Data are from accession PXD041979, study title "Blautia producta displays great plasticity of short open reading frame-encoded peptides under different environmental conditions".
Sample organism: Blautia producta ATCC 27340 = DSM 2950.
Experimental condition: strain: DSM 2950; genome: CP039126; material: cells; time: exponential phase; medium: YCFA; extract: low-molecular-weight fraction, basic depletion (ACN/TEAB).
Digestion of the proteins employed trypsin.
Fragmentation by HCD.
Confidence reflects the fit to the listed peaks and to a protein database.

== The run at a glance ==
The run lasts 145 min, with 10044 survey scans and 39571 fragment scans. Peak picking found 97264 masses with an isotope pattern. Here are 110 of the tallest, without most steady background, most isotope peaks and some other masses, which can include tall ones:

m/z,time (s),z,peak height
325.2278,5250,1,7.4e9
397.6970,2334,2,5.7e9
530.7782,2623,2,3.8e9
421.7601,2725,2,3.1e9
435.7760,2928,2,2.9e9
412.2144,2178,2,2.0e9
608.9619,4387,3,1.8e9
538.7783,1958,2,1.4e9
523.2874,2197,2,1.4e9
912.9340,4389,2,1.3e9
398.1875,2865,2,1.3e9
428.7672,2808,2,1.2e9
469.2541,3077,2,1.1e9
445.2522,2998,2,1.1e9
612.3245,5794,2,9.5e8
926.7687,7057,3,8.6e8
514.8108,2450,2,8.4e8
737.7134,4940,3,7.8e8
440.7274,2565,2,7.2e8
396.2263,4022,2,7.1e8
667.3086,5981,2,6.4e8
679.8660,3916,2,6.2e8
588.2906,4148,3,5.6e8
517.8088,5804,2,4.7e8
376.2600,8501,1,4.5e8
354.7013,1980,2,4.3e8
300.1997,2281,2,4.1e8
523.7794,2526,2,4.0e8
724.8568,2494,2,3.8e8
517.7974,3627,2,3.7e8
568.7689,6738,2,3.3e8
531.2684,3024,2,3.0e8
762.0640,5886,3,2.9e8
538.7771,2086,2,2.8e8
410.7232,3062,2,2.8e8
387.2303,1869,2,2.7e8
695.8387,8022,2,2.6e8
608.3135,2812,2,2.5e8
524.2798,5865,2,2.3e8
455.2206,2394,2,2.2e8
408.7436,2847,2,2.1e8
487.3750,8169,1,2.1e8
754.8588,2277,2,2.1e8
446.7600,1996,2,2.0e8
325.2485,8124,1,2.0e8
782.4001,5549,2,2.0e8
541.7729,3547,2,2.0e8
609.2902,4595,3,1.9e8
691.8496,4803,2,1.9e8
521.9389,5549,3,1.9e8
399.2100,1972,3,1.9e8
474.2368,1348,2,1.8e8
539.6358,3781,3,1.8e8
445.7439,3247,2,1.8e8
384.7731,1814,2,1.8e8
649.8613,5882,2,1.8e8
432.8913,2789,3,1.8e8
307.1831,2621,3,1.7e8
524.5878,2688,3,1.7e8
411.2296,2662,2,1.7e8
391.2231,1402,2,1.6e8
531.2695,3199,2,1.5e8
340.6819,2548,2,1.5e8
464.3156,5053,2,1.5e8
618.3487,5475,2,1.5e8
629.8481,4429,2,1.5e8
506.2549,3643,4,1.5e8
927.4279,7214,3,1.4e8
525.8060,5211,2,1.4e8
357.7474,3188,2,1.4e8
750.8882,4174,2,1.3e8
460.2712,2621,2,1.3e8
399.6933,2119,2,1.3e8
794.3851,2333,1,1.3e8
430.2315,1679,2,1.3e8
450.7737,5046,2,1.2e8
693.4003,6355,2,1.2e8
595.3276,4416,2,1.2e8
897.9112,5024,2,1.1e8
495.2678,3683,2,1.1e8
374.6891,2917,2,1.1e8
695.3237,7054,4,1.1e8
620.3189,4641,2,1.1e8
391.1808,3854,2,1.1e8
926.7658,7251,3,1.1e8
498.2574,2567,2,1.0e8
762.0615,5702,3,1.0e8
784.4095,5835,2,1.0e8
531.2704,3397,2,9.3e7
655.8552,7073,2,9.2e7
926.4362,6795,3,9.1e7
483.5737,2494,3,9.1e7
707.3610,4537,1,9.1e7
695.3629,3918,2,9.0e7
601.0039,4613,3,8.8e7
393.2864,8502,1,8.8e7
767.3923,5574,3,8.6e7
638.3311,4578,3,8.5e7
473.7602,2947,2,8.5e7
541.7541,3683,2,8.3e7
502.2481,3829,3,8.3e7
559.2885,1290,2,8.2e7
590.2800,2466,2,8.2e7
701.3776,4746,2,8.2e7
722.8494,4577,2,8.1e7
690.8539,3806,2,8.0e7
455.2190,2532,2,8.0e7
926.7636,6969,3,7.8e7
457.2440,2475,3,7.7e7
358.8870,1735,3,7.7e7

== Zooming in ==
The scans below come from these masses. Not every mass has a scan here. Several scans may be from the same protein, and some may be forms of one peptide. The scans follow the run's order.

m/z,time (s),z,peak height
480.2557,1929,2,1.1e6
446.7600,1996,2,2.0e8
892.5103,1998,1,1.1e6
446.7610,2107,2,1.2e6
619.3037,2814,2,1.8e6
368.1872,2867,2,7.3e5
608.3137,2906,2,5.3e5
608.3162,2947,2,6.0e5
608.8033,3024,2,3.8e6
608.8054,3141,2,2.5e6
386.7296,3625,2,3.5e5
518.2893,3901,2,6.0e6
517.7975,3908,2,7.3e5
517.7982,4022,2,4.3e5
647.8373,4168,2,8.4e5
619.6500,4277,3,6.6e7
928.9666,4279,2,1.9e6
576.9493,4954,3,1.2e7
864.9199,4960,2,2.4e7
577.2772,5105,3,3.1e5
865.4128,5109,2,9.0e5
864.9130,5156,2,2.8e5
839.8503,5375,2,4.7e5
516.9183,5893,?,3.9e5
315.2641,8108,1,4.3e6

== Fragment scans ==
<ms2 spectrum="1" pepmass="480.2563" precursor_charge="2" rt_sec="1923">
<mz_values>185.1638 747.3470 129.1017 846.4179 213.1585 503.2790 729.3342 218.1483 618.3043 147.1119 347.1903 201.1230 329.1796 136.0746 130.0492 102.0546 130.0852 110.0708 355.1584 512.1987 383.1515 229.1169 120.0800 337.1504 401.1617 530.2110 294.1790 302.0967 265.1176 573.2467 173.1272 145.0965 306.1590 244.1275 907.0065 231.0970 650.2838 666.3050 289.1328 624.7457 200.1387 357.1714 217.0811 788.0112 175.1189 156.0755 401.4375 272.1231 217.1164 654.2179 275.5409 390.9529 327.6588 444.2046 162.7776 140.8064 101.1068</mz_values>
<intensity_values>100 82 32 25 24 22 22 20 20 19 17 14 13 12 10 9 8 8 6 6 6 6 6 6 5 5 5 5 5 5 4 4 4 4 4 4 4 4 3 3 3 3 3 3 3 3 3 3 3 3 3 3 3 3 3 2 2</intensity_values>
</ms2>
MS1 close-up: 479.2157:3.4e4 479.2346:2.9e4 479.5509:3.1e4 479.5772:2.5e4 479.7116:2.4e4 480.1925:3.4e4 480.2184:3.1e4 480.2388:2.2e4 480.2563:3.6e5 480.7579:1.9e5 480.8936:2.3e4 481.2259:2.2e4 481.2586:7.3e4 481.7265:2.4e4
Best match: LVEDGVEAK
Reliability: high
Interpreted peaks: y1 +K = 147.11, y2 +A = 218.15, y3 +E = 347.19, y5 +GV = 503.28, y6 +D = 618.30, y7 +E = 747.35, y8 +V = 846.42, b2 +LV = 213.16, y1-18 = 129.10, y1-17 = 130.09, y2-18 = 200.14, y2-17 = 201.12, y3-18 = 329.18, y7-18 = 729.33, a2 = 185.16, internal-VE = 229.12, internal-DGV = 272.12, internal-EDG = 302.10, internal-GVEA = 357.17, internal-VEDG = 401.16, imm(K) = 101.11, imm(E) = 102.05

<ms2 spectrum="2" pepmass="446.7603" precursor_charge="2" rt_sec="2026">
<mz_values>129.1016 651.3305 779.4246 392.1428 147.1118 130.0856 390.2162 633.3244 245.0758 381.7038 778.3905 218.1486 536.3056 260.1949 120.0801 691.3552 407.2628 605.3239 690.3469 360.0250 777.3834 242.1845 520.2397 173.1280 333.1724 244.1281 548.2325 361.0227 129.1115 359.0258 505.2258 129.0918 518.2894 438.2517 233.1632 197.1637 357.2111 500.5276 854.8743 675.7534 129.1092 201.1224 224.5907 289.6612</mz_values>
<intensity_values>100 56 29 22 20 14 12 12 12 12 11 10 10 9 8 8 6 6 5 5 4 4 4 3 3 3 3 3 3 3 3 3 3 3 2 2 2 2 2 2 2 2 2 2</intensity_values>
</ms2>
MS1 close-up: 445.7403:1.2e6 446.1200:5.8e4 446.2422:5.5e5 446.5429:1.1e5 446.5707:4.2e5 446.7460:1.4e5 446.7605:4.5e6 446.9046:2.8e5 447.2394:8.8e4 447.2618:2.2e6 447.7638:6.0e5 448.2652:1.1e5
Best match: LKDEFIK
Reliability: high
Interpreted peaks: y1 +K = 147.11, y2 +I = 260.19, y3 +F = 407.26, y4 +E = 536.31, y5 +D = 651.33, y6 +K = 779.42, y6^2 = 390.22, b2 +LK = 242.18, b3 +D = 357.21, b5 +EF = 633.32, y1-18 = 129.10, y1-17 = 130.09, y4-18 = 518.29, y6-17^2 = 381.70, a5 = 605.32, internal-KD = 244.13, internal-DE = 245.08, internal-DEF = 392.14, internal-DEFI = 505.23, internal-KDEF = 520.24, imm(F) = 120.08

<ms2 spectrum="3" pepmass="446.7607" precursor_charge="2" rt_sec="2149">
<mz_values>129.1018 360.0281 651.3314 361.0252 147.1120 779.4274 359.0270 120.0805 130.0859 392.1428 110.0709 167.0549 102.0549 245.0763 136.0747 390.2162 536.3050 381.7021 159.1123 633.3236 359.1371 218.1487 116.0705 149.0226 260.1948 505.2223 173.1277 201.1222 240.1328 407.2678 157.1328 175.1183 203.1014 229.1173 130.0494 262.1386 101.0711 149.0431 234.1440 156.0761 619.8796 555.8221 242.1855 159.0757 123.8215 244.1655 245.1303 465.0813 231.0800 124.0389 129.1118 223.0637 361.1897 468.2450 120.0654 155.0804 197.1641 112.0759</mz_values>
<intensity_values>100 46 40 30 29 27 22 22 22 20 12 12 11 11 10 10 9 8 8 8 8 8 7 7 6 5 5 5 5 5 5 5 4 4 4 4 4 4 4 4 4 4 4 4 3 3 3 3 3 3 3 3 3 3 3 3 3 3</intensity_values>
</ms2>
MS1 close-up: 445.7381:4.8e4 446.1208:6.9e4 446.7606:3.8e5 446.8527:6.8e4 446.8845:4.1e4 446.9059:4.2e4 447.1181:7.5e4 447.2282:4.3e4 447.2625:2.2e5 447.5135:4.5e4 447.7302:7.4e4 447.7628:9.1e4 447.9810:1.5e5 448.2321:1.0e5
Same precursor as scan 2, but 2 min later. Recurring here: that scan's b5, y1, y2, y3, y4, y5, y6 and y6^2.
Best match: LKDEFIK
Reliability: high
Interpreted peaks: y1 +K = 147.11, y2 +I = 260.19, y3 +F = 407.27, y4 +E = 536.31, y5 +D = 651.33, y6 +K = 779.43, y6^2 = 390.22, b2 +LK = 242.19, b5 +DEF = 633.32, y1-18 = 129.10, y1-17 = 130.09, y6-17^2 = 381.70, b4-18 = 468.25, internal-DEF = 392.14, imm(E) = 102.05, imm(F) = 120.08

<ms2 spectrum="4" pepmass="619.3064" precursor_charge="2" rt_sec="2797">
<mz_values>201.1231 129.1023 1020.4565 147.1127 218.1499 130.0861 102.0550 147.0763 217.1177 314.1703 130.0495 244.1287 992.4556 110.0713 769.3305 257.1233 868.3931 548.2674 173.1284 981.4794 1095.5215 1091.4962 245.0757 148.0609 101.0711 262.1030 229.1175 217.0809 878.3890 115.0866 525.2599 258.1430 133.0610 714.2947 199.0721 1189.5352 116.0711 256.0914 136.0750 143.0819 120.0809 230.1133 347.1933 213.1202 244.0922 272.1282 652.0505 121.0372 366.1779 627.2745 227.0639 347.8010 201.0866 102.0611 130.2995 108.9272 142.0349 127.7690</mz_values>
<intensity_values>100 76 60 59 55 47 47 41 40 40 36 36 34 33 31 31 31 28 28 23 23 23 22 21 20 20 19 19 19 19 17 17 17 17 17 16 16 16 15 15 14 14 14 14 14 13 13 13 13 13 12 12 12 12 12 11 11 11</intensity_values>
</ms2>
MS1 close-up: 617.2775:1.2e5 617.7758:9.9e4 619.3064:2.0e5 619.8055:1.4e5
Best match: AANLVEDGVEAK, carrying a sodium ion in place of a proton (+21.982 Da) at an undetermined site
Reliability: fairly high
Interpreted peaks: y1 +K = 147.11, y2 +A = 218.15, y5 +GVE[Cation:Na] = 525.26, y7 +ED = 769.33, y8 +V = 868.39, y9 +L = 981.48, y10 +N = 1095.52, y10^2 = 548.27, b2 +AA = 143.08, b3 +N = 257.12, b10 = 1020.46, b11 +A = 1091.50, y1-18 = 129.10, y1-17 = 130.09, y2-17 = 201.12, a2 = 115.09, a10 = 992.46, imm(E) = 102.06

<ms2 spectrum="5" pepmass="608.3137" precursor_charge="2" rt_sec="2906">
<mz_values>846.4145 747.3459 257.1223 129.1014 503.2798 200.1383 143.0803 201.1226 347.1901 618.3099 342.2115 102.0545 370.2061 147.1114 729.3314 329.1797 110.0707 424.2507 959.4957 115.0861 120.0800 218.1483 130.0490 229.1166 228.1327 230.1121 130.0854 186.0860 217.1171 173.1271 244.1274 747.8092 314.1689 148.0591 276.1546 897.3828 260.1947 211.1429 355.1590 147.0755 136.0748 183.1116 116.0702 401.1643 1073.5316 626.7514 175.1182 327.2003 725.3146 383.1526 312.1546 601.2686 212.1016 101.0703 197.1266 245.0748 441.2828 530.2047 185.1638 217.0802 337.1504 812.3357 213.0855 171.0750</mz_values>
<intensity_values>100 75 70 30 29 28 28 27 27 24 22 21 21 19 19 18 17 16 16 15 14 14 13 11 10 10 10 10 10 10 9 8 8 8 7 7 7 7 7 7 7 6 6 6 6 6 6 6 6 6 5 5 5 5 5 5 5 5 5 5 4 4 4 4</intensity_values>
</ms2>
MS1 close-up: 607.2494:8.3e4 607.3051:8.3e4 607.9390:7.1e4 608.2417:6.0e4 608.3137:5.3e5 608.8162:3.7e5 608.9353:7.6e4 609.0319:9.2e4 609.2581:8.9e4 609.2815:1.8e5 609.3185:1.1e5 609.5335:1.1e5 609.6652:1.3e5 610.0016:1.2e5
Relative to scan 4, the neutral mass is about 21.99 Da lighter. Recurring here: that scan's b2, b3, y1 and y2. Shifted by that mass: that scan's y5 to 503.28, y7 to 747.35, y8 to 846.41, y9 to 959.50, y10 to 1073.53.
Best match: AANLVEDGVEAK
Reliability: high
Interpreted peaks: y1 +K = 147.11, y2 +A = 218.15, y3 +E = 347.19, y5 +GV = 503.28, y6 +D = 618.31, y7 +E = 747.35, y8 +V = 846.41, y9 +L = 959.50, y10 +N = 1073.53, b2 +AA = 143.08, b3 +N = 257.12, b4 +L = 370.21, y1-18 = 129.10, y1-17 = 130.09, y2-18 = 200.14, y2-17 = 201.12, y3-18 = 329.18, y7-18 = 729.33, a2 = 115.09, a4 = 342.21, internal-AN = 186.09, internal-ED-28 = 217.08, internal-NL = 228.13, internal-VE = 229.12, internal-ED = 245.07, internal-NLV = 327.20, internal-VEDG = 401.16, imm(E) = 102.05

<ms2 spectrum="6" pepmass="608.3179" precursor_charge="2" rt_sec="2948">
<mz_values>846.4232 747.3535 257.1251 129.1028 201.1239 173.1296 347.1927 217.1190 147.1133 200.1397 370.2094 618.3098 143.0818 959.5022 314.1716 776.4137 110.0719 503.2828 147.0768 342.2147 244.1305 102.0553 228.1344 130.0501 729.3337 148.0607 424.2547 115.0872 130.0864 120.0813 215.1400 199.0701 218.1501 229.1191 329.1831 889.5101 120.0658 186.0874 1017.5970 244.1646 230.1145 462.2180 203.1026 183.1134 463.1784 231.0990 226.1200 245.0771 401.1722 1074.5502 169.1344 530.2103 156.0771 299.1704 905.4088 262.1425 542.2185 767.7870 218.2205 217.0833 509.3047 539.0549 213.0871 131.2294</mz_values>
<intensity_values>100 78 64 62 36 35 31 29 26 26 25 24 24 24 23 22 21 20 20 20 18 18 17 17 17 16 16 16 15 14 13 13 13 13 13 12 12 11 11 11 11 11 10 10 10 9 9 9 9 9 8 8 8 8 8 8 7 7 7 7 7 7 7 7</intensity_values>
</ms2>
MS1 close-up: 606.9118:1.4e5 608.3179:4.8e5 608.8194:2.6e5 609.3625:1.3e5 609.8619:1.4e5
Same precursor as scan 5. The peaks in common include scan 5's y1, y2, y3, y5, y6, y7, y8 and y9.
Best match: AANLVEDGVEAK
Reliability: fairly high
Interpreted peaks: y1 +K = 147.11, y2 +A = 218.15, y3 +E = 347.19, y5 +GV = 503.28, y6 +D = 618.31, y7 +E = 747.35, y8 +V = 846.42, y9 +L = 959.50, b2 +AA = 143.08, b3 +N = 257.13, b4 +L = 370.21, y1-18 = 129.10, y1-17 = 130.09, y2-18 = 200.14, y2-17 = 201.12, y3-18 = 329.18, a2 = 115.09, a4 = 342.21, internal-AN = 186.09, internal-ED-28 = 217.08, internal-NL = 228.13, internal-VE = 229.12, internal-ED = 245.08, internal-ANL = 299.17, imm(E) = 102.06

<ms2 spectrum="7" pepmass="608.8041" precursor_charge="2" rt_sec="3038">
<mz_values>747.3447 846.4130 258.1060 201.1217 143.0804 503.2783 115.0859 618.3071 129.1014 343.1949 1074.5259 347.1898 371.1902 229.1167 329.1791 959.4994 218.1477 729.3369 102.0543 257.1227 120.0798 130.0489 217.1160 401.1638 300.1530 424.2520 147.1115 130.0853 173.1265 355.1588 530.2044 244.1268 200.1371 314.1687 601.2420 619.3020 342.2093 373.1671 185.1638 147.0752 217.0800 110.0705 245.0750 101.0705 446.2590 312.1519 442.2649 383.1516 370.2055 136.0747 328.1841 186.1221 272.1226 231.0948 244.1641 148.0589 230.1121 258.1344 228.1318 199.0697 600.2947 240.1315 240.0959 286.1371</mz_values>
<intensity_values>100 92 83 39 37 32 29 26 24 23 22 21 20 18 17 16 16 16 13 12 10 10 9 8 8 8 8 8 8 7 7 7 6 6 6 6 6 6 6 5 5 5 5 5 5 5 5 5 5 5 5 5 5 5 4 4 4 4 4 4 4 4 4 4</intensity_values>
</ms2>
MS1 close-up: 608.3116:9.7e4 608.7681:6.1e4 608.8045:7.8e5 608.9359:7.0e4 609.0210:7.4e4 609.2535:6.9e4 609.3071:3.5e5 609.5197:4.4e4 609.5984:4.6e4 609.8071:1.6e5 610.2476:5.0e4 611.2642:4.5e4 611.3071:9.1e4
Relative to scan 6, this peptide measures about 0.97 Da heavier. Recurring here: that scan's y1, y2, y3, y5, y6, y7, y8 and y9. Shifted by that mass: that scan's b4 to 371.19.
Best match: AAN[Deamidated]LVEDGVEAK
Reliability: high
Interpreted peaks: y1 +K = 147.11, y2 +A = 218.15, y3 +E = 347.19, y4 +V = 446.26, y5 +G = 503.28, y6 +D = 618.31, y7 +E = 747.34, y8 +V = 846.41, y9 +L = 959.50, y10 +N[Deamidated] = 1074.53, b2 +AA = 143.08, b3 +N[Deamidated] = 258.11, b4 +L = 371.19, y1-18 = 129.10, y1-17 = 130.09, y2-18 = 200.14, y2-17 = 201.12, y3-18 = 329.18, y7-18 = 729.34, b3-18 = 240.10, a2 = 115.09, a3 = 230.11, a4 = 343.19, p-17^2 = 600.29, internal-ED-28 = 217.08, internal-N[Deamidated]L = 229.12, internal-ED = 245.08, internal-DGV = 272.12, internal-GVE = 286.14, internal-AN[Deamidated]L = 300.15, internal-N[Deamidated]LV = 328.18, internal-VEDG = 401.16, imm(E) = 102.05

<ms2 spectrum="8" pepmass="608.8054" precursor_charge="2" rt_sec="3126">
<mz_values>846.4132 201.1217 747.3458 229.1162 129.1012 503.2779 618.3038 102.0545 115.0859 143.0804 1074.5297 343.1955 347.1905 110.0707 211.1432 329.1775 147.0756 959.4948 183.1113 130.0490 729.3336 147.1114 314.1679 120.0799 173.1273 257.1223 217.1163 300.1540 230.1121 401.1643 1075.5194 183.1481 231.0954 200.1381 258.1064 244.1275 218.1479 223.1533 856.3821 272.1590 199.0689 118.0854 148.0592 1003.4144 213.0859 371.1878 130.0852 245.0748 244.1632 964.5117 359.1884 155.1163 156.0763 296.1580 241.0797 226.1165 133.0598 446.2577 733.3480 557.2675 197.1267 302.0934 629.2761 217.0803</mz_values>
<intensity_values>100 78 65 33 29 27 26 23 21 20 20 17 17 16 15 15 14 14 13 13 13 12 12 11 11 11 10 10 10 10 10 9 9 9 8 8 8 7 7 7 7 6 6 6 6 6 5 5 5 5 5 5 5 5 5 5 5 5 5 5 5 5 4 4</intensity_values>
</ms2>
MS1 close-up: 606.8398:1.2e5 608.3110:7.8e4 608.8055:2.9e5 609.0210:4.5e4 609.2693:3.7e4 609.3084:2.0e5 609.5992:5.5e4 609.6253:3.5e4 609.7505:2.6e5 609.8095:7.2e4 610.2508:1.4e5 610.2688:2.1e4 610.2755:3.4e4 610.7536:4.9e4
The same precursor as scan 7. The peaks in common include scan 7's y3, y4, y5, y6, y7, y8, y9 and y10.
Best match: AAN[Deamidated]LVEDGVEAK
Reliability: high
Interpreted peaks: y1 +K = 147.11, y2 +A = 218.15, y3 +E = 347.19, y4 +V = 446.26, y5 +G = 503.28, y6 +D = 618.30, y7 +E = 747.35, y8 +V = 846.41, y9 +L = 959.49, y10 +N[Deamidated] = 1074.53, b2 +AA = 143.08, b3 +N[Deamidated] = 258.11, b4 +L = 371.19, y1-18 = 129.10, y1-17 = 130.09, y2-18 = 200.14, y2-17 = 201.12, y3-18 = 329.18, y7-18 = 729.33, b3-17 = 241.08, a2 = 115.09, a3 = 230.11, a4 = 343.20, internal-ED-28 = 217.08, internal-N[Deamidated]L = 229.12, internal-ED = 245.07, internal-AN[Deamidated]L = 300.15, internal-EDG = 302.09, internal-VEDG = 401.16, imm(E) = 102.05

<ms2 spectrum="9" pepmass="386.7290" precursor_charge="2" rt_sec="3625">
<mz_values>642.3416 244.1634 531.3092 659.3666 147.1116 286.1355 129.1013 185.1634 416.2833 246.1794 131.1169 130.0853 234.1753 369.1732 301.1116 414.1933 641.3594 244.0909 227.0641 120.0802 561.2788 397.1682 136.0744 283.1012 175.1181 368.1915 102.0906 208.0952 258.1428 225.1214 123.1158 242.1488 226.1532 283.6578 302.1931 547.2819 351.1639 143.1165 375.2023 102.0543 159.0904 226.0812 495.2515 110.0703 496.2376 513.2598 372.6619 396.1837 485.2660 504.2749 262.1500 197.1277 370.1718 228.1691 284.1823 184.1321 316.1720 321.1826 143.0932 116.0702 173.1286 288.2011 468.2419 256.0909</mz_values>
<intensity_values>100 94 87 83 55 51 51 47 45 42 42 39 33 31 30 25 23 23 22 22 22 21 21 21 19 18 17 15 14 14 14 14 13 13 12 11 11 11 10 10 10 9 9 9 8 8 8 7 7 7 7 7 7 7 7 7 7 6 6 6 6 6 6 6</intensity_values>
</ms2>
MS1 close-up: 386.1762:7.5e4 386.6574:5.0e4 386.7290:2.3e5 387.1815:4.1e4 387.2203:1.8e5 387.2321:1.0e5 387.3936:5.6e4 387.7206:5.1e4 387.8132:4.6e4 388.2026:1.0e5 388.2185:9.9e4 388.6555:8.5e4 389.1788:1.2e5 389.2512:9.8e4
Best match: IQDGLVK
Reliability: fairly high
Interpreted peaks: y1 +K = 147.11, y2 +V = 246.18, y4 +GL = 416.28, y5 +D = 531.31, y6 +Q = 659.37, b2 +IQ = 242.15, b4 +DG = 414.19, y1-18 = 129.10, y1-17 = 130.09, y2-18 = 228.17, y6-18 = 641.36, y6-17 = 642.34, y6-18^2 = 321.18, b2-17 = 225.12, b4-18 = 396.18, b4-17 = 397.17, internal-DGL = 286.14, internal-QDG = 301.11

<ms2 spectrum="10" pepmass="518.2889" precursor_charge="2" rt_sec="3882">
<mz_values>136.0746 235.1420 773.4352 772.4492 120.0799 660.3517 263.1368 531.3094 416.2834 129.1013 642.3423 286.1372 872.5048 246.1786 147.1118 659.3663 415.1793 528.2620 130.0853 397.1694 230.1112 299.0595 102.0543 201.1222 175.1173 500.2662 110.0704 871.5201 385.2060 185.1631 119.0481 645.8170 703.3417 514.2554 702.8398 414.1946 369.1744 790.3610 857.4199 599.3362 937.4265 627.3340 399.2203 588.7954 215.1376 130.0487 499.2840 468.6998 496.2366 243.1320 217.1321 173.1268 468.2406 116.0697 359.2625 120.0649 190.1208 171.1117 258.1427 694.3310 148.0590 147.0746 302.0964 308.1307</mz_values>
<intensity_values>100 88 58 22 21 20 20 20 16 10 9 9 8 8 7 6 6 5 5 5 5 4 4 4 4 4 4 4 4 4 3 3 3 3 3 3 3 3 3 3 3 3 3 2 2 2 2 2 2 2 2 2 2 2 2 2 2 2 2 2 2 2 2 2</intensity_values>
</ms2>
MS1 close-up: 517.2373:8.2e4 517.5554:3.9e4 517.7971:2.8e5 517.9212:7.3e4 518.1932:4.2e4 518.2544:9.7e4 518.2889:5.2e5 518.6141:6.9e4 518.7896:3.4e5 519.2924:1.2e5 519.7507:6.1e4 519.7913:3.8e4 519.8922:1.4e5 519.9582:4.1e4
Compared with scan 9, this peptide measures about 263.12 Da heavier. Shared peaks include that scan's y1, y2, y4 and y5.
Best match: YVIQ[Deamidated]DGLVK
Reliability: high
Interpreted peaks: y1 +K = 147.11, y2 +V = 246.18, y3 +L = 359.26, y4 +G = 416.28, y5 +D = 531.31, y6 +Q[Deamidated] = 660.35, y7 +I = 773.44, y8 +V = 872.50, b2 +YV = 263.14, y1-18 = 129.10, y1-17 = 130.09, y6-18 = 642.34, a2 = 235.14, internal-GL = 171.11, internal-IQ[Deamidated]-28 = 215.14, internal-IQ[Deamidated] = 243.13, internal-DGL = 286.14, internal-Q[Deamidated]DG = 302.10, internal-DGLV = 385.21, internal-IQ[Deamidated]DG = 415.18, imm(Y) = 136.07

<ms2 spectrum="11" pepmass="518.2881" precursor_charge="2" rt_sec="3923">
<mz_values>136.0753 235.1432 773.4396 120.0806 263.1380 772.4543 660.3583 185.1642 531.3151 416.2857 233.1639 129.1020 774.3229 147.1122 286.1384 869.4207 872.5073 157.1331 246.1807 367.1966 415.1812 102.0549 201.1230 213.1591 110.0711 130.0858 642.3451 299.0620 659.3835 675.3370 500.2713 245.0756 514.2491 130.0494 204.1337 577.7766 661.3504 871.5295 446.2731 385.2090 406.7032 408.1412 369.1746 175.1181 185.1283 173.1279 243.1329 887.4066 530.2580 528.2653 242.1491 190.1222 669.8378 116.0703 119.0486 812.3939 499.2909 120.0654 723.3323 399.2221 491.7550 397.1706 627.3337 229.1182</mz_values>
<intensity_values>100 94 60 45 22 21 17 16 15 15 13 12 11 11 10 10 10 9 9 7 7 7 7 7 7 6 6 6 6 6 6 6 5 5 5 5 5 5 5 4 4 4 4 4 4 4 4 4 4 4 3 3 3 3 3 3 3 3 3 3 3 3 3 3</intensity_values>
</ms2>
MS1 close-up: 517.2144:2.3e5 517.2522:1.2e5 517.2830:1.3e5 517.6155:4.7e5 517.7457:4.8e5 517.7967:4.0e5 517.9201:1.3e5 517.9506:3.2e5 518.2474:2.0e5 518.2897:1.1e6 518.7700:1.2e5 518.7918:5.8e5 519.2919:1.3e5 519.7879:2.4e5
Same precursor as scan 10. The peaks in common include scan 10's b2, y1, y2, y4, y5, y6, y7 and y8.
Best match: YVIQ[Deamidated]DGLVK
Reliability: high
Interpreted peaks: y1 +K = 147.11, y2 +V = 246.18, y4 +GL = 416.29, y5 +D = 531.32, y6 +Q[Deamidated] = 660.36, y7 +I = 773.44, y8 +V = 872.51, b2 +YV = 263.14, y1-18 = 129.10, y1-17 = 130.09, y6-18 = 642.35, a2 = 235.14, internal-VI-28 = 185.16, internal-VI = 213.16, internal-IQ[Deamidated] = 243.13, internal-Q[Deamidated]D = 245.08, internal-DGL = 286.14, internal-DGLV = 385.21, internal-IQ[Deamidated]DG = 415.18, imm(Y) = 136.08

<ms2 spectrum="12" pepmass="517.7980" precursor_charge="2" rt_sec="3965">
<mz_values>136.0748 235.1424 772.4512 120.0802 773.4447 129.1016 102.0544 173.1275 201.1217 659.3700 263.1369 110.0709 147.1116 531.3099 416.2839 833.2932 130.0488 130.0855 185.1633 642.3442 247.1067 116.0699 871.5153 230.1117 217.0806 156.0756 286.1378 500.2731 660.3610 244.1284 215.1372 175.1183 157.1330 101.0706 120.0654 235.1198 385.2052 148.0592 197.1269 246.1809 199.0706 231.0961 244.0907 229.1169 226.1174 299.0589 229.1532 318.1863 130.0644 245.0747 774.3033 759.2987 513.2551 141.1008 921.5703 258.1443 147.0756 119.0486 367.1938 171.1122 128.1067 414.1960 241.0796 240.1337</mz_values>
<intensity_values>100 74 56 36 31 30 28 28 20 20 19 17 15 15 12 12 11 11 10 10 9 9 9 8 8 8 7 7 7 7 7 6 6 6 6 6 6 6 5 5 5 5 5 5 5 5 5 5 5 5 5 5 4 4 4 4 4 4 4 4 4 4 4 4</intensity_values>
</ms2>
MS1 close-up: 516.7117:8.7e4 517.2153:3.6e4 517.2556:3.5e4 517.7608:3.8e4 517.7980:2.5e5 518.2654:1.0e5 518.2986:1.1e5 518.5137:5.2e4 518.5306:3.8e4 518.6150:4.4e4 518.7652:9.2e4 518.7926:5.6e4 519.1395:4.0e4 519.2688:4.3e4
Compared with scan 11, this peptide measures about 0.98 Da lighter. Recurring here: scan 11's b2, y1, y2, y4 and y5. Moved by the same mass: scan 11's y6 to 659.37, y7 to 772.45, y8 to 871.52.
Best match: YVIQDGLVK
Reliability: high
Interpreted peaks: y1 +K = 147.11, y2 +V = 246.18, y4 +GL = 416.28, y5 +D = 531.31, y6 +Q = 659.37, y7 +I = 772.45, y8 +V = 871.52, b2 +YV = 263.14, y1-18 = 129.10, y1-17 = 130.09, y2-17 = 229.15, y6-17 = 642.34, a2 = 235.14, internal-GL = 171.11, internal-QD = 244.09, internal-DGL = 286.14, internal-DGLV = 385.21, internal-IQDG = 414.20, imm(Q) = 101.07, imm(Y) = 136.07

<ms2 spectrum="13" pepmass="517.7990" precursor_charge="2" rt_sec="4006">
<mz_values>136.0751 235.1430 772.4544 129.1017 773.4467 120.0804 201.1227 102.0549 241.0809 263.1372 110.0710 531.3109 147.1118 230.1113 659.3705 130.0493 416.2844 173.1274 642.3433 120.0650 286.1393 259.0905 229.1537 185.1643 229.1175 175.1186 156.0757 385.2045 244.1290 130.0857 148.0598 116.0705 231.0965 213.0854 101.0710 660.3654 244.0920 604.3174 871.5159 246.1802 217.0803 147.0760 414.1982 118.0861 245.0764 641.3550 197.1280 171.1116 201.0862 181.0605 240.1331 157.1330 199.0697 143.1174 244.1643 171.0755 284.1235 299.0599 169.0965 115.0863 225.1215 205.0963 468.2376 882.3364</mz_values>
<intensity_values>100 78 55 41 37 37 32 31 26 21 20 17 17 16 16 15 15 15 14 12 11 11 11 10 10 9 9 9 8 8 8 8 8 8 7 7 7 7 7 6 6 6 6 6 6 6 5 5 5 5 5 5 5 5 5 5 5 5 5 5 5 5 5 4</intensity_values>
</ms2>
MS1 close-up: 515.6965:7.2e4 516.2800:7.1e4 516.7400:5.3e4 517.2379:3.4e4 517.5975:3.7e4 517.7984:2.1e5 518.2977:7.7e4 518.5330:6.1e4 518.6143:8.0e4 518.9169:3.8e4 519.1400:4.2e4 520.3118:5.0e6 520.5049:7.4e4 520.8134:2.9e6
Same precursor as scan 12. Recurring here: that scan's b2, y1, y2, y4, y5, y6, y7 and y8.
Best match: YVIQDGLVK
Reliability: high
Interpreted peaks: y1 +K = 147.11, y2 +V = 246.18, y4 +GL = 416.28, y5 +D = 531.31, y6 +Q = 659.37, y7 +I = 772.45, y8 +V = 871.52, b2 +YV = 263.14, y1-18 = 129.10, y1-17 = 130.09, y2-17 = 229.15, y6-18 = 641.36, y6-17 = 642.34, a2 = 235.14, internal-GL-28 = 143.12, internal-GL = 171.11, internal-QD = 244.09, internal-DGL = 286.14, internal-DGLV = 385.20, internal-IQDG = 414.20, imm(Q) = 101.07, imm(Y) = 136.08

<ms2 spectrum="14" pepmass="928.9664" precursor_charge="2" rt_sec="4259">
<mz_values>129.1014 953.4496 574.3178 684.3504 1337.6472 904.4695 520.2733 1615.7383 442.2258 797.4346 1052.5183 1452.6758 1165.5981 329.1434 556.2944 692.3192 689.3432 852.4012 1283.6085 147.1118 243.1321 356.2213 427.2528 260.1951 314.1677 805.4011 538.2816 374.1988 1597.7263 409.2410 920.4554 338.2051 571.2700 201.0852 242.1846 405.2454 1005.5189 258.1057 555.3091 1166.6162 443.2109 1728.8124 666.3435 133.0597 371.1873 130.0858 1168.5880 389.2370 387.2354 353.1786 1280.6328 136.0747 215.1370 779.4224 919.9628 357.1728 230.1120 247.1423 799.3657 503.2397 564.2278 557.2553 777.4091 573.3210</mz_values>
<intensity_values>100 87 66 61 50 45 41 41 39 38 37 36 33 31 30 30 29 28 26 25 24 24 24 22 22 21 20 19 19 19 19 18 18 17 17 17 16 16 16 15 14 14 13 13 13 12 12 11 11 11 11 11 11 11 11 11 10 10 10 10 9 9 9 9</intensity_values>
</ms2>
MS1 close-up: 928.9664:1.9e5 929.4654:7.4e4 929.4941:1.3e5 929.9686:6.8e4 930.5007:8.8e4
Best match: KLYDGDLVTYDGQEIK
Reliability: high
Interpreted peaks: y1 +K = 147.11, y2 +I = 260.20, y3 +E = 389.24, y5 +GQ = 574.32, y6 +D = 689.34, y7 +Y = 852.40, y8 +T = 953.45, y9 +V = 1052.52, y10 +L = 1165.60, y11 +D = 1280.63, y12 +G = 1337.65, y13 +D = 1452.68, y14 +Y = 1615.74, y15 +L = 1728.81, b2 +KL = 242.18, b3 +Y = 405.25, b4 +D = 520.27, b6 +GD = 692.32, b7 +L = 805.40, b8 +V = 904.47, b9 +T = 1005.52, b10 +Y = 1168.59, b11 +D = 1283.61, b14 +GQE = 1597.73, b14^2 = 799.37, y1-18 = 129.10, y1-17 = 130.09, b3-18 = 387.24, a7 = 777.41, p-18^2 = 919.96, p-17^2 = 920.46, internal-EI-28 = 215.14, internal-QE-28 = 230.11, internal-EI = 243.13, internal-QE = 258.11, internal-QEI-18 = 353.18, internal-QEI = 371.19, imm(Y) = 136.07

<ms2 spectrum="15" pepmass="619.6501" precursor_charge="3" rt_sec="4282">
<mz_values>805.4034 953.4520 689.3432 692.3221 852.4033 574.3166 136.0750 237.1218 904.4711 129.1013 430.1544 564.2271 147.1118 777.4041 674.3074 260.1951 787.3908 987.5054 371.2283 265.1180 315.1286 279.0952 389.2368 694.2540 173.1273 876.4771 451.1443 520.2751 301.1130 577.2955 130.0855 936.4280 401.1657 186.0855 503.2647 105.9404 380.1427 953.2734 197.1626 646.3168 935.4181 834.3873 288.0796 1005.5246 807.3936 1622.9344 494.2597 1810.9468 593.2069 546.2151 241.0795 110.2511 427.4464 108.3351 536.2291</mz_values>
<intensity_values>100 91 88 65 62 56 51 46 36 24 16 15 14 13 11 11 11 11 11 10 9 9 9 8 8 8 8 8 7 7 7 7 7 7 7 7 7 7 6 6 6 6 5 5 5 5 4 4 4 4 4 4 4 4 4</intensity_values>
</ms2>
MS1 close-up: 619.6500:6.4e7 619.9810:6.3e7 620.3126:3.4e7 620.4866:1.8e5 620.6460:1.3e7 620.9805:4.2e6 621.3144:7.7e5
The same neutral mass as scan 14, in a different charge state and at about the same time. The peaks in common include scan 14's b9, y1, y2, y3, y5, y6, y7 and y8.
Best match: KLYDGDLVTYDGQEIK
Reliability: high
Interpreted peaks: y1 +K = 147.11, y2 +I = 260.20, y3 +E = 389.24, y5 +GQ = 574.32, y6 +D = 689.34, y7 +Y = 852.40, y8 +T = 953.45, b4 = 520.28, b5 +G = 577.30, b6 +D = 692.32, b7 +L = 805.40, b8 +V = 904.47, b9 +T = 1005.52, b9^2 = 503.26, y1-18 = 129.10, y1-17 = 130.09, y3-18 = 371.23, y7-18 = 834.39, y8-17 = 936.43, b6-18 = 674.31, b7-18 = 787.39, b9-18 = 987.51, b9-18^2 = 494.26, a8 = 876.48, internal-GQ = 186.09, internal-TY-28 = 237.12, internal-TY = 265.12, internal-YD = 279.10, internal-DGD = 288.08, internal-DGQ = 301.11, internal-GQE = 315.13, internal-TYD = 380.14, internal-DGDL = 401.17, internal-DGQE = 430.15, internal-YDGD = 451.14, imm(Y) = 136.08

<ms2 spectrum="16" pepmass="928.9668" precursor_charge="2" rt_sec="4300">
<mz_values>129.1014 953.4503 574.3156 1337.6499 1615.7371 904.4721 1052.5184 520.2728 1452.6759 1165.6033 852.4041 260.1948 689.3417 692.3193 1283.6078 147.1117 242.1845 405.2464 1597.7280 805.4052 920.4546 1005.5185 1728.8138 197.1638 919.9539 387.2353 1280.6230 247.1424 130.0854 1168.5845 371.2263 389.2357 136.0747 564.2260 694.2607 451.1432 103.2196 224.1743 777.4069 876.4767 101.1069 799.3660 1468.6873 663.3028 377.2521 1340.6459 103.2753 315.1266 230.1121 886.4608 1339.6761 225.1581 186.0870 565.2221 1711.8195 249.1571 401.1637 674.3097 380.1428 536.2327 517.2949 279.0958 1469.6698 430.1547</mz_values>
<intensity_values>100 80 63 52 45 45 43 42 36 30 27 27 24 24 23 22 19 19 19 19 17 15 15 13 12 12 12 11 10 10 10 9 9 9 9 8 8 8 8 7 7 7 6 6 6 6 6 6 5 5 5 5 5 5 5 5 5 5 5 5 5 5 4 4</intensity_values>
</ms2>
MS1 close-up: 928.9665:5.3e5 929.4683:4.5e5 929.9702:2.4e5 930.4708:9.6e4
Same precursor as scan 14. The peaks in common include that scan's y8, y9, y10, y11, y12, y13, y14 and y15.
Best match: KLYDGDLVTYDGQEIK
Reliability: high
Interpreted peaks: y1 +K = 147.11, y2 +I = 260.19, y3 +E = 389.24, y4 +Q = 517.29, y5 +G = 574.32, y6 +D = 689.34, y7 +Y = 852.40, y8 +T = 953.45, y9 +V = 1052.52, y10 +L = 1165.60, y11 +D = 1280.62, y12 +G = 1337.65, y13 +D = 1452.68, y14 +Y = 1615.74, y15 +L = 1728.81, b2 +KL = 242.18, b3 +Y = 405.25, b4 +D = 520.27, b6 +GD = 692.32, b7 +L = 805.41, b8 +V = 904.47, b9 +T = 1005.52, b10 +Y = 1168.58, b11 +D = 1283.61, b13 +GQ = 1468.69, b14 +E = 1597.73, b14^2 = 799.37, y1-18 = 129.10, y1-17 = 130.09, y3-18 = 371.23, b2-18 = 224.17, b2-17 = 225.16, b3-18 = 387.24, b6-18 = 674.31, b8-18 = 886.46, a1 = 101.11, a3 = 377.25, a7 = 777.41, a8 = 876.48, p-18^2 = 919.95, p-17^2 = 920.45, internal-GQ = 186.09, internal-YD = 279.10, internal-GQE = 315.13, internal-TYD = 380.14, internal-DGDL = 401.16, internal-DGQE = 430.15, internal-YDGD = 451.14, imm(Y) = 136.07

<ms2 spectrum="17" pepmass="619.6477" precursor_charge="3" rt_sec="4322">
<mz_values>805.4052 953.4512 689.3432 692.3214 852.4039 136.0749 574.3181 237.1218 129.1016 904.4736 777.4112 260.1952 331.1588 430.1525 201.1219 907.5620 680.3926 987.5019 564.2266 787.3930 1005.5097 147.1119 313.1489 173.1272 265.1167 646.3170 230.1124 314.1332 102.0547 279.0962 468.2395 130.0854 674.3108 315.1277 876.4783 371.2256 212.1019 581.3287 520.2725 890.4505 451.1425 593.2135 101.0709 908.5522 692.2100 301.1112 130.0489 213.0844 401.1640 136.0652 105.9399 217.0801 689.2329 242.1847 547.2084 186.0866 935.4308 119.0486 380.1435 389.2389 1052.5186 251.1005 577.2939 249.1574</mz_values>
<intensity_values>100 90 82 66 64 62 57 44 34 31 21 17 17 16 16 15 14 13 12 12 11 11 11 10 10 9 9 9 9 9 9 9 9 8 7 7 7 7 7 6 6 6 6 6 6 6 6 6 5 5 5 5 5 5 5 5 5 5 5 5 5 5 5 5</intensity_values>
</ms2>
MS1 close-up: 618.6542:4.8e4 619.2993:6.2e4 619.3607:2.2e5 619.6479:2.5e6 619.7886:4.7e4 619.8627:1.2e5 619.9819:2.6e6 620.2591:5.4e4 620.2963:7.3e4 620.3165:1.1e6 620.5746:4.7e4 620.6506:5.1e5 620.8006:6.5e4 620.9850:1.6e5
Same neutral mass as scan 16, at another charge and at about the same time. The peaks in common include that scan's y1, y2, y3, y5, y6, y7, y8 and y9.
Best match: KLYDGDLVTYDGQEIK
Reliability: high
Interpreted peaks: y1 +K = 147.11, y2 +I = 260.20, y3 +E = 389.24, y5 +GQ = 574.32, y6 +D = 689.34, y7 +Y = 852.40, y8 +T = 953.45, y9 +V = 1052.52, b2 +KL = 242.18, b4 +YD = 520.27, b5 +G = 577.29, b6 +D = 692.32, b7 +L = 805.41, b8 +V = 904.47, b9 +T = 1005.51, y1-18 = 129.10, y1-17 = 130.09, y3-18 = 371.23, b6-18 = 674.31, b7-18 = 787.39, b9-18 = 987.50, a7 = 777.41, a8 = 876.48, internal-VT-28 = 173.13, internal-GQ = 186.09, internal-VT = 201.12, internal-TY-28 = 237.12, internal-YD-28 = 251.10, internal-TY = 265.12, internal-YD = 279.10, internal-DGQ = 301.11, internal-GQE = 315.13, internal-TYD = 380.14, internal-DGDL = 401.16, internal-DGQE = 430.15, internal-YDGD = 451.14, imm(Q) = 101.07, imm(E) = 102.05, imm(Y) = 136.07

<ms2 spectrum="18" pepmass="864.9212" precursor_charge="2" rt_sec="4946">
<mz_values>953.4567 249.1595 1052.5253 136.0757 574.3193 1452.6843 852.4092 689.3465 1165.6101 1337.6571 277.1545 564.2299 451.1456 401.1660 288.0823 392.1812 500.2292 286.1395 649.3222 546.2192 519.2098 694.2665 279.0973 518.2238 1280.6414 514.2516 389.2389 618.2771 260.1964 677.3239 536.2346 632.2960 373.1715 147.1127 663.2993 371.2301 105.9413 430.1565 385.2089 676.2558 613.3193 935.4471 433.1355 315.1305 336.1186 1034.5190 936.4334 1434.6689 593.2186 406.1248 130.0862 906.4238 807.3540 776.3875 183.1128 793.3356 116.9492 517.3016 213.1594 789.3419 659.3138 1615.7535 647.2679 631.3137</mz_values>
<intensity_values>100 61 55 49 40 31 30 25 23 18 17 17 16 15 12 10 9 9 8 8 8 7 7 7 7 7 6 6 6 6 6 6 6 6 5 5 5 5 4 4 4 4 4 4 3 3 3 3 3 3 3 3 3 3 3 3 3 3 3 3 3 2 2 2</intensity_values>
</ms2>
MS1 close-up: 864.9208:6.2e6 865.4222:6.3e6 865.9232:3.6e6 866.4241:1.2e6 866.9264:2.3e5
Relative to scan 14, this peptide measures about 128.09 Da lighter. Recurring here: that scan's y7, y8, y9, y10, y11, y12, y13 and y14. Moved by the same mass: that scan's b3 to 277.15 (b2 here), b4 to 392.18 (b3 here), b6 to 564.23 (b5 here), b8 to 776.39 (b7 here).
Best match: LYDGDLVTYDGQEIK
Reliability: high
Interpreted peaks: y1 +K = 147.11, y2 +I = 260.20, y3 +E = 389.24, y4 +Q = 517.30, y5 +G = 574.32, y6 +D = 689.35, y7 +Y = 852.41, y8 +T = 953.46, y9 +V = 1052.53, y10 +L = 1165.61, y11 +D = 1280.64, y12 +G = 1337.66, y13 +D = 1452.68, y14 +Y = 1615.75, b2 +LY = 277.15, b3 +D = 392.18, b5 +GD = 564.23, b7 +LV = 776.39, y1-17 = 130.09, y3-18 = 371.23, y8-18 = 935.45, y8-17 = 936.43, y9-18 = 1034.52, y13-18 = 1434.67, b5-18 = 546.22, a2 = 249.16, a5 = 536.23, internal-LV = 213.16, internal-YD = 279.10, internal-GDL = 286.14, internal-DGD = 288.08, internal-GQE = 315.13, internal-YDG = 336.12, internal-GDLV = 385.21, internal-DGDL = 401.17, internal-DGQE = 430.16, internal-YDGD = 451.15, imm(Y) = 136.08

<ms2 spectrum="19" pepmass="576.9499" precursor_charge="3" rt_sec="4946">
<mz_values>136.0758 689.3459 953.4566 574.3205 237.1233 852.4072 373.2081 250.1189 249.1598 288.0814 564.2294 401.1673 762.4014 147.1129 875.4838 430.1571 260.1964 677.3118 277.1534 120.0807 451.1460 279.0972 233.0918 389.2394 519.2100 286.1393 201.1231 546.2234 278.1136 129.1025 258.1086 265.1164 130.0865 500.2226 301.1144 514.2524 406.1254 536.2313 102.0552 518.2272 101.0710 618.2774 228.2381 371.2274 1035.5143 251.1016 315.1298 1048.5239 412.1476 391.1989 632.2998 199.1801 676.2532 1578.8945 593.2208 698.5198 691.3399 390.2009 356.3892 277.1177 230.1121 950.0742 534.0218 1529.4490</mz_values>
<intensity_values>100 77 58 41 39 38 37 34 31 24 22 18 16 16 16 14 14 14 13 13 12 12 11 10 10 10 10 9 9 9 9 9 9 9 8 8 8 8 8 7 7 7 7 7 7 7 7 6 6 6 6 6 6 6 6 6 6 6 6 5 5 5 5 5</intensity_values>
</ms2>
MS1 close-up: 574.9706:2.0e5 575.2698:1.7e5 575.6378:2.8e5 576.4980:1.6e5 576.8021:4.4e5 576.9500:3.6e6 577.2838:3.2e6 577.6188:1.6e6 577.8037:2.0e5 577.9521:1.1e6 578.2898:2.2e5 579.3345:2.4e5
The same neutral mass as scan 18, at another charge and at about the same time. Shared peaks include scan 18's b5, y1, y2, y3, y5, y6, y7 and y8.
Best match: LYDGDLVTYDGQEIK
Reliability: high
Interpreted peaks: y1 +K = 147.11, y2 +I = 260.20, y3 +E = 389.24, y5 +GQ = 574.32, y6 +D = 689.35, y7 +Y = 852.41, y8 +T = 953.46, b2 +LY = 277.15, b5 +DGD = 564.23, b6 +L = 677.31, y1-18 = 129.10, y1-17 = 130.09, y3-18 = 371.23, b5-18 = 546.22, a2 = 249.16, a5 = 536.23, internal-VT = 201.12, internal-QE-28 = 230.11, internal-TY-28 = 237.12, internal-YD-28 = 251.10, internal-QE = 258.11, internal-TY = 265.12, internal-YD = 279.10, internal-GDL = 286.14, internal-DGD = 288.08, internal-DGQ = 301.11, internal-GQE = 315.13, internal-DGDL = 401.17, internal-DGQE = 430.16, internal-YDGD = 451.15, imm(Q) = 101.07, imm(E) = 102.06, imm(Y) = 136.08

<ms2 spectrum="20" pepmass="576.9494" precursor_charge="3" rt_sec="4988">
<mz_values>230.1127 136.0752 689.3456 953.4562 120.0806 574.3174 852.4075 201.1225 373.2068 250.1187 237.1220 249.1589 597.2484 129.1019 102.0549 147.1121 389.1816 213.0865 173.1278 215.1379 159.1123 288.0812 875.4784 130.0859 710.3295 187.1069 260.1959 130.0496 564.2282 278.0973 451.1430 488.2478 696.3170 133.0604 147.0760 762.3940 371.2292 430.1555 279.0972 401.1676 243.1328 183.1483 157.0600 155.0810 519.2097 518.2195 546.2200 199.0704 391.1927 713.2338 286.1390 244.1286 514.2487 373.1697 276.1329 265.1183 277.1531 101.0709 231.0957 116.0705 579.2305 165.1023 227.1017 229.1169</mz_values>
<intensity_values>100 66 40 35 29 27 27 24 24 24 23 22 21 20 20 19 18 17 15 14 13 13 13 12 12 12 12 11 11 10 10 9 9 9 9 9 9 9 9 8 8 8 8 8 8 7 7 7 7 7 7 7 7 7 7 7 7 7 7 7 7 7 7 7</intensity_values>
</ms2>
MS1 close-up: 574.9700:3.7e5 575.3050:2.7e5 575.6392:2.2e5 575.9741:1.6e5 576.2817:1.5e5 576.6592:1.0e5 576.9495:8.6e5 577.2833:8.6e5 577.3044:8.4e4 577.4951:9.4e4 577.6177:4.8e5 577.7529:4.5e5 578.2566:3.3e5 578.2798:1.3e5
Same neutral mass as scan 18, in a different charge state. The peaks in common include that scan's b2, b5, y1, y2, y5, y6, y7 and y8.
Best match: LYDGDLVTYDGQEIK
Reliability: high
Interpreted peaks: y1 +K = 147.11, y2 +I = 260.20, y5 +GQE = 574.32, y6 +D = 689.35, y7 +Y = 852.41, y8 +T = 953.46, b2 +LY = 277.15, b5 +DGD = 564.23, y1-18 = 129.10, y1-17 = 130.09, y3-18 = 371.23, b5-18 = 546.22, a2 = 249.16, internal-GDL = 286.14, internal-DGD = 288.08, internal-DGDL = 401.17, internal-DGQE = 430.16, internal-YDGD = 451.14, imm(Q) = 101.07, imm(E) = 102.05, imm(Y) = 136.08

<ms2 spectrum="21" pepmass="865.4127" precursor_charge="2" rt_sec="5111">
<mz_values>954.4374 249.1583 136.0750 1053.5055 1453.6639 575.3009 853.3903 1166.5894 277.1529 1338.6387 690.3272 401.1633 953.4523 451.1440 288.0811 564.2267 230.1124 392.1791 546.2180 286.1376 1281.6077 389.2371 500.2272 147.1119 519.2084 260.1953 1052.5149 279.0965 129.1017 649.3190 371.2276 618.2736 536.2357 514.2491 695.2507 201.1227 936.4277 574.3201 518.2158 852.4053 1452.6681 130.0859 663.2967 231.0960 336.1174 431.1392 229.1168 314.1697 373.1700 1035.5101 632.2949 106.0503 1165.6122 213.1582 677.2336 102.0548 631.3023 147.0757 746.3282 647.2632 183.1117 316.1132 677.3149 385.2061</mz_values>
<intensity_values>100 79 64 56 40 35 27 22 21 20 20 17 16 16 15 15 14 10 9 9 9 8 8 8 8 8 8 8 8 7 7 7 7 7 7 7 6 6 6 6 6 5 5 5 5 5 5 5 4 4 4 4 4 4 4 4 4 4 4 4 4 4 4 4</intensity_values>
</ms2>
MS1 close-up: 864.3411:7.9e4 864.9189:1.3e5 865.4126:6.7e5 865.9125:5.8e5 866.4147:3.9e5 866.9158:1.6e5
Compared with scan 19, this peptide measures about 0.98 Da heavier. Shared peaks include that scan's b2, b5, b6, y1, y2 and y3. Moved by the same mass: that scan's y5 to 575.30, y6 to 690.33, y7 to 853.39, y8 to 954.44.
Best match: LYDGDLVTYDGQ[Deamidated]EIK
Reliability: fairly high
Interpreted peaks: y1 +K = 147.11, y2 +I = 260.20, y3 +E = 389.24, y5 +GQ[Deamidated] = 575.30, y6 +D = 690.33, y7 +Y = 853.39, y8 +T = 954.44, y9 +V = 1053.51, y10 +L = 1166.59, y11 +D = 1281.61, y12 +G = 1338.64, y13 +D = 1453.66, b2 +LY = 277.15, b3 +D = 392.18, b5 +GD = 564.23, b6 +L = 677.31, y1-18 = 129.10, y1-17 = 130.09, y3-18 = 371.23, y8-18 = 936.43, b5-18 = 546.22, a2 = 249.16, a5 = 536.24, a6 = 649.32, internal-VT-18 = 183.11, internal-VT = 201.12, internal-LV = 213.16, internal-DL = 229.12, internal-YD = 279.10, internal-GDL = 286.14, internal-DGD = 288.08, internal-GQ[Deamidated]E = 316.11, internal-YDG = 336.12, internal-GDLV = 385.21, internal-DGDL = 401.16, internal-DGQ[Deamidated]E = 431.14, internal-YDGD = 451.14, imm(E) = 102.05, imm(Y) = 136.08

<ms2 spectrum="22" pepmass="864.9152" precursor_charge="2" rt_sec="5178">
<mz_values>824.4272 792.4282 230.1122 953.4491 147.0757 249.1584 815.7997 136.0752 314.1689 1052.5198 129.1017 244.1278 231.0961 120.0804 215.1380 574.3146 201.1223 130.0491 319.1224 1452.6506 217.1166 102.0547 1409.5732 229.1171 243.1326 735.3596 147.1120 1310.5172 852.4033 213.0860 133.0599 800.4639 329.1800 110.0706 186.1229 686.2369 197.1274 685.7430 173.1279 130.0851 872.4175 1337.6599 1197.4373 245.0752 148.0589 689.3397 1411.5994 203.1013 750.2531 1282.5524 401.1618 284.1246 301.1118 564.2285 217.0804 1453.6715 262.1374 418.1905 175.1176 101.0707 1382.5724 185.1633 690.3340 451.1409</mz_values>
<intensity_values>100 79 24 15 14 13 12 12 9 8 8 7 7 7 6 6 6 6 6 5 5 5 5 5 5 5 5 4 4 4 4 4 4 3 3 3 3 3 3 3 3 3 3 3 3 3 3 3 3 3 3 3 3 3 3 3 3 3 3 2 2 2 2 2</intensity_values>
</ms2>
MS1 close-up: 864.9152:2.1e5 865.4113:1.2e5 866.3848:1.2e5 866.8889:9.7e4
Same neutral mass as scan 20, in a different charge state, but 3 min later. Shared peaks include scan 20's b5, y1, y5, y6, y7 and y8.
Best match: LYDGDLVTYDGQEIK
Reliability: fairly high
Interpreted peaks: y1 +K = 147.11, y5 = 574.31, y6 +D = 689.34, y7 +Y = 852.40, y8 +T = 953.45, y9 +V = 1052.52, y12 +GDL = 1337.66, b5 = 564.23, y1-18 = 129.10, y1-17 = 130.09, y7-17^2 = 418.19, a2 = 249.16, imm(Q) = 101.07, imm(E) = 102.05, imm(Y) = 136.08

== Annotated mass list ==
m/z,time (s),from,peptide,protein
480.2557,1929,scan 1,LVEDGVEAK,RNA-binding S4 domain-containing protein (A0ABX6JD20)
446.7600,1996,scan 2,LKDEFIK,RNA-binding S4 domain-containing protein (A0ABX6JD20)
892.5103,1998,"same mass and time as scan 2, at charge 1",LKDEFIK,RNA-binding S4 domain-containing protein (A0ABX6JD20)
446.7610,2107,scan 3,LKDEFIK,RNA-binding S4 domain-containing protein (A0ABX6JD20)
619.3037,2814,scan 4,"AANLVEDGVEAK plus a sodium ion in place of a proton (+21.982 Da), site not determined",RNA-binding S4 domain-containing protein (A0ABX6JD20)
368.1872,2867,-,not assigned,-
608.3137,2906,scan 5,AANLVEDGVEAK,RNA-binding S4 domain-containing protein (A0ABX6JD20)
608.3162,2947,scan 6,AANLVEDGVEAK,RNA-binding S4 domain-containing protein (A0ABX6JD20)
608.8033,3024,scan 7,AAN[Deamidated]LVEDGVEAK,RNA-binding S4 domain-containing protein (A0ABX6JD20)
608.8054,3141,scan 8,AAN[Deamidated]LVEDGVEAK,RNA-binding S4 domain-containing protein (A0ABX6JD20)
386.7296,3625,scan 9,IQDGLVK,RNA-binding S4 domain-containing protein (A0ABX6JD20)
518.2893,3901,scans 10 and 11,YVIQ[Deamidated]DGLVK,RNA-binding S4 domain-containing protein (A0ABX6JD20)
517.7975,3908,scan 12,YVIQDGLVK,RNA-binding S4 domain-containing protein (A0ABX6JD20)
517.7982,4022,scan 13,YVIQDGLVK,RNA-binding S4 domain-containing protein (A0ABX6JD20)
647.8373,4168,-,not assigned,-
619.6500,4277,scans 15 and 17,KLYDGDLVTYDGQEIK,RNA-binding S4 domain-containing protein (A0ABX6JD20)
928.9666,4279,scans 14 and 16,KLYDGDLVTYDGQEIK,RNA-binding S4 domain-containing protein (A0ABX6JD20)
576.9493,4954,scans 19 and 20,LYDGDLVTYDGQEIK,RNA-binding S4 domain-containing protein (A0ABX6JD20)
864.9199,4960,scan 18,LYDGDLVTYDGQEIK,RNA-binding S4 domain-containing protein (A0ABX6JD20)
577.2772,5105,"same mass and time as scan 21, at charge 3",LYDGDLVTYDGQ[Deamidated]EIK,RNA-binding S4 domain-containing protein (A0ABX6JD20)
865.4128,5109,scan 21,LYDGDLVTYDGQ[Deamidated]EIK,RNA-binding S4 domain-containing protein (A0ABX6JD20)
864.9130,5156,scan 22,LYDGDLVTYDGQEIK,RNA-binding S4 domain-containing protein (A0ABX6JD20)
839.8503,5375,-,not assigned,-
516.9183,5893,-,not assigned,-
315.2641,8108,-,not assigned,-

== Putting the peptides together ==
- Scans 1, 2, 3, 4, 5, 6, 7, 8, 9, 10, 11, 12, 13, 14, 15, 16, 17, 18, 19, 20, 21 and 22: 7 peptides of RNA-binding S4 domain-containing protein (GXM18_14775, A0ABX6JD20). These scans cover residues 6-12, 19-39 and 51-66 of its 69 residues.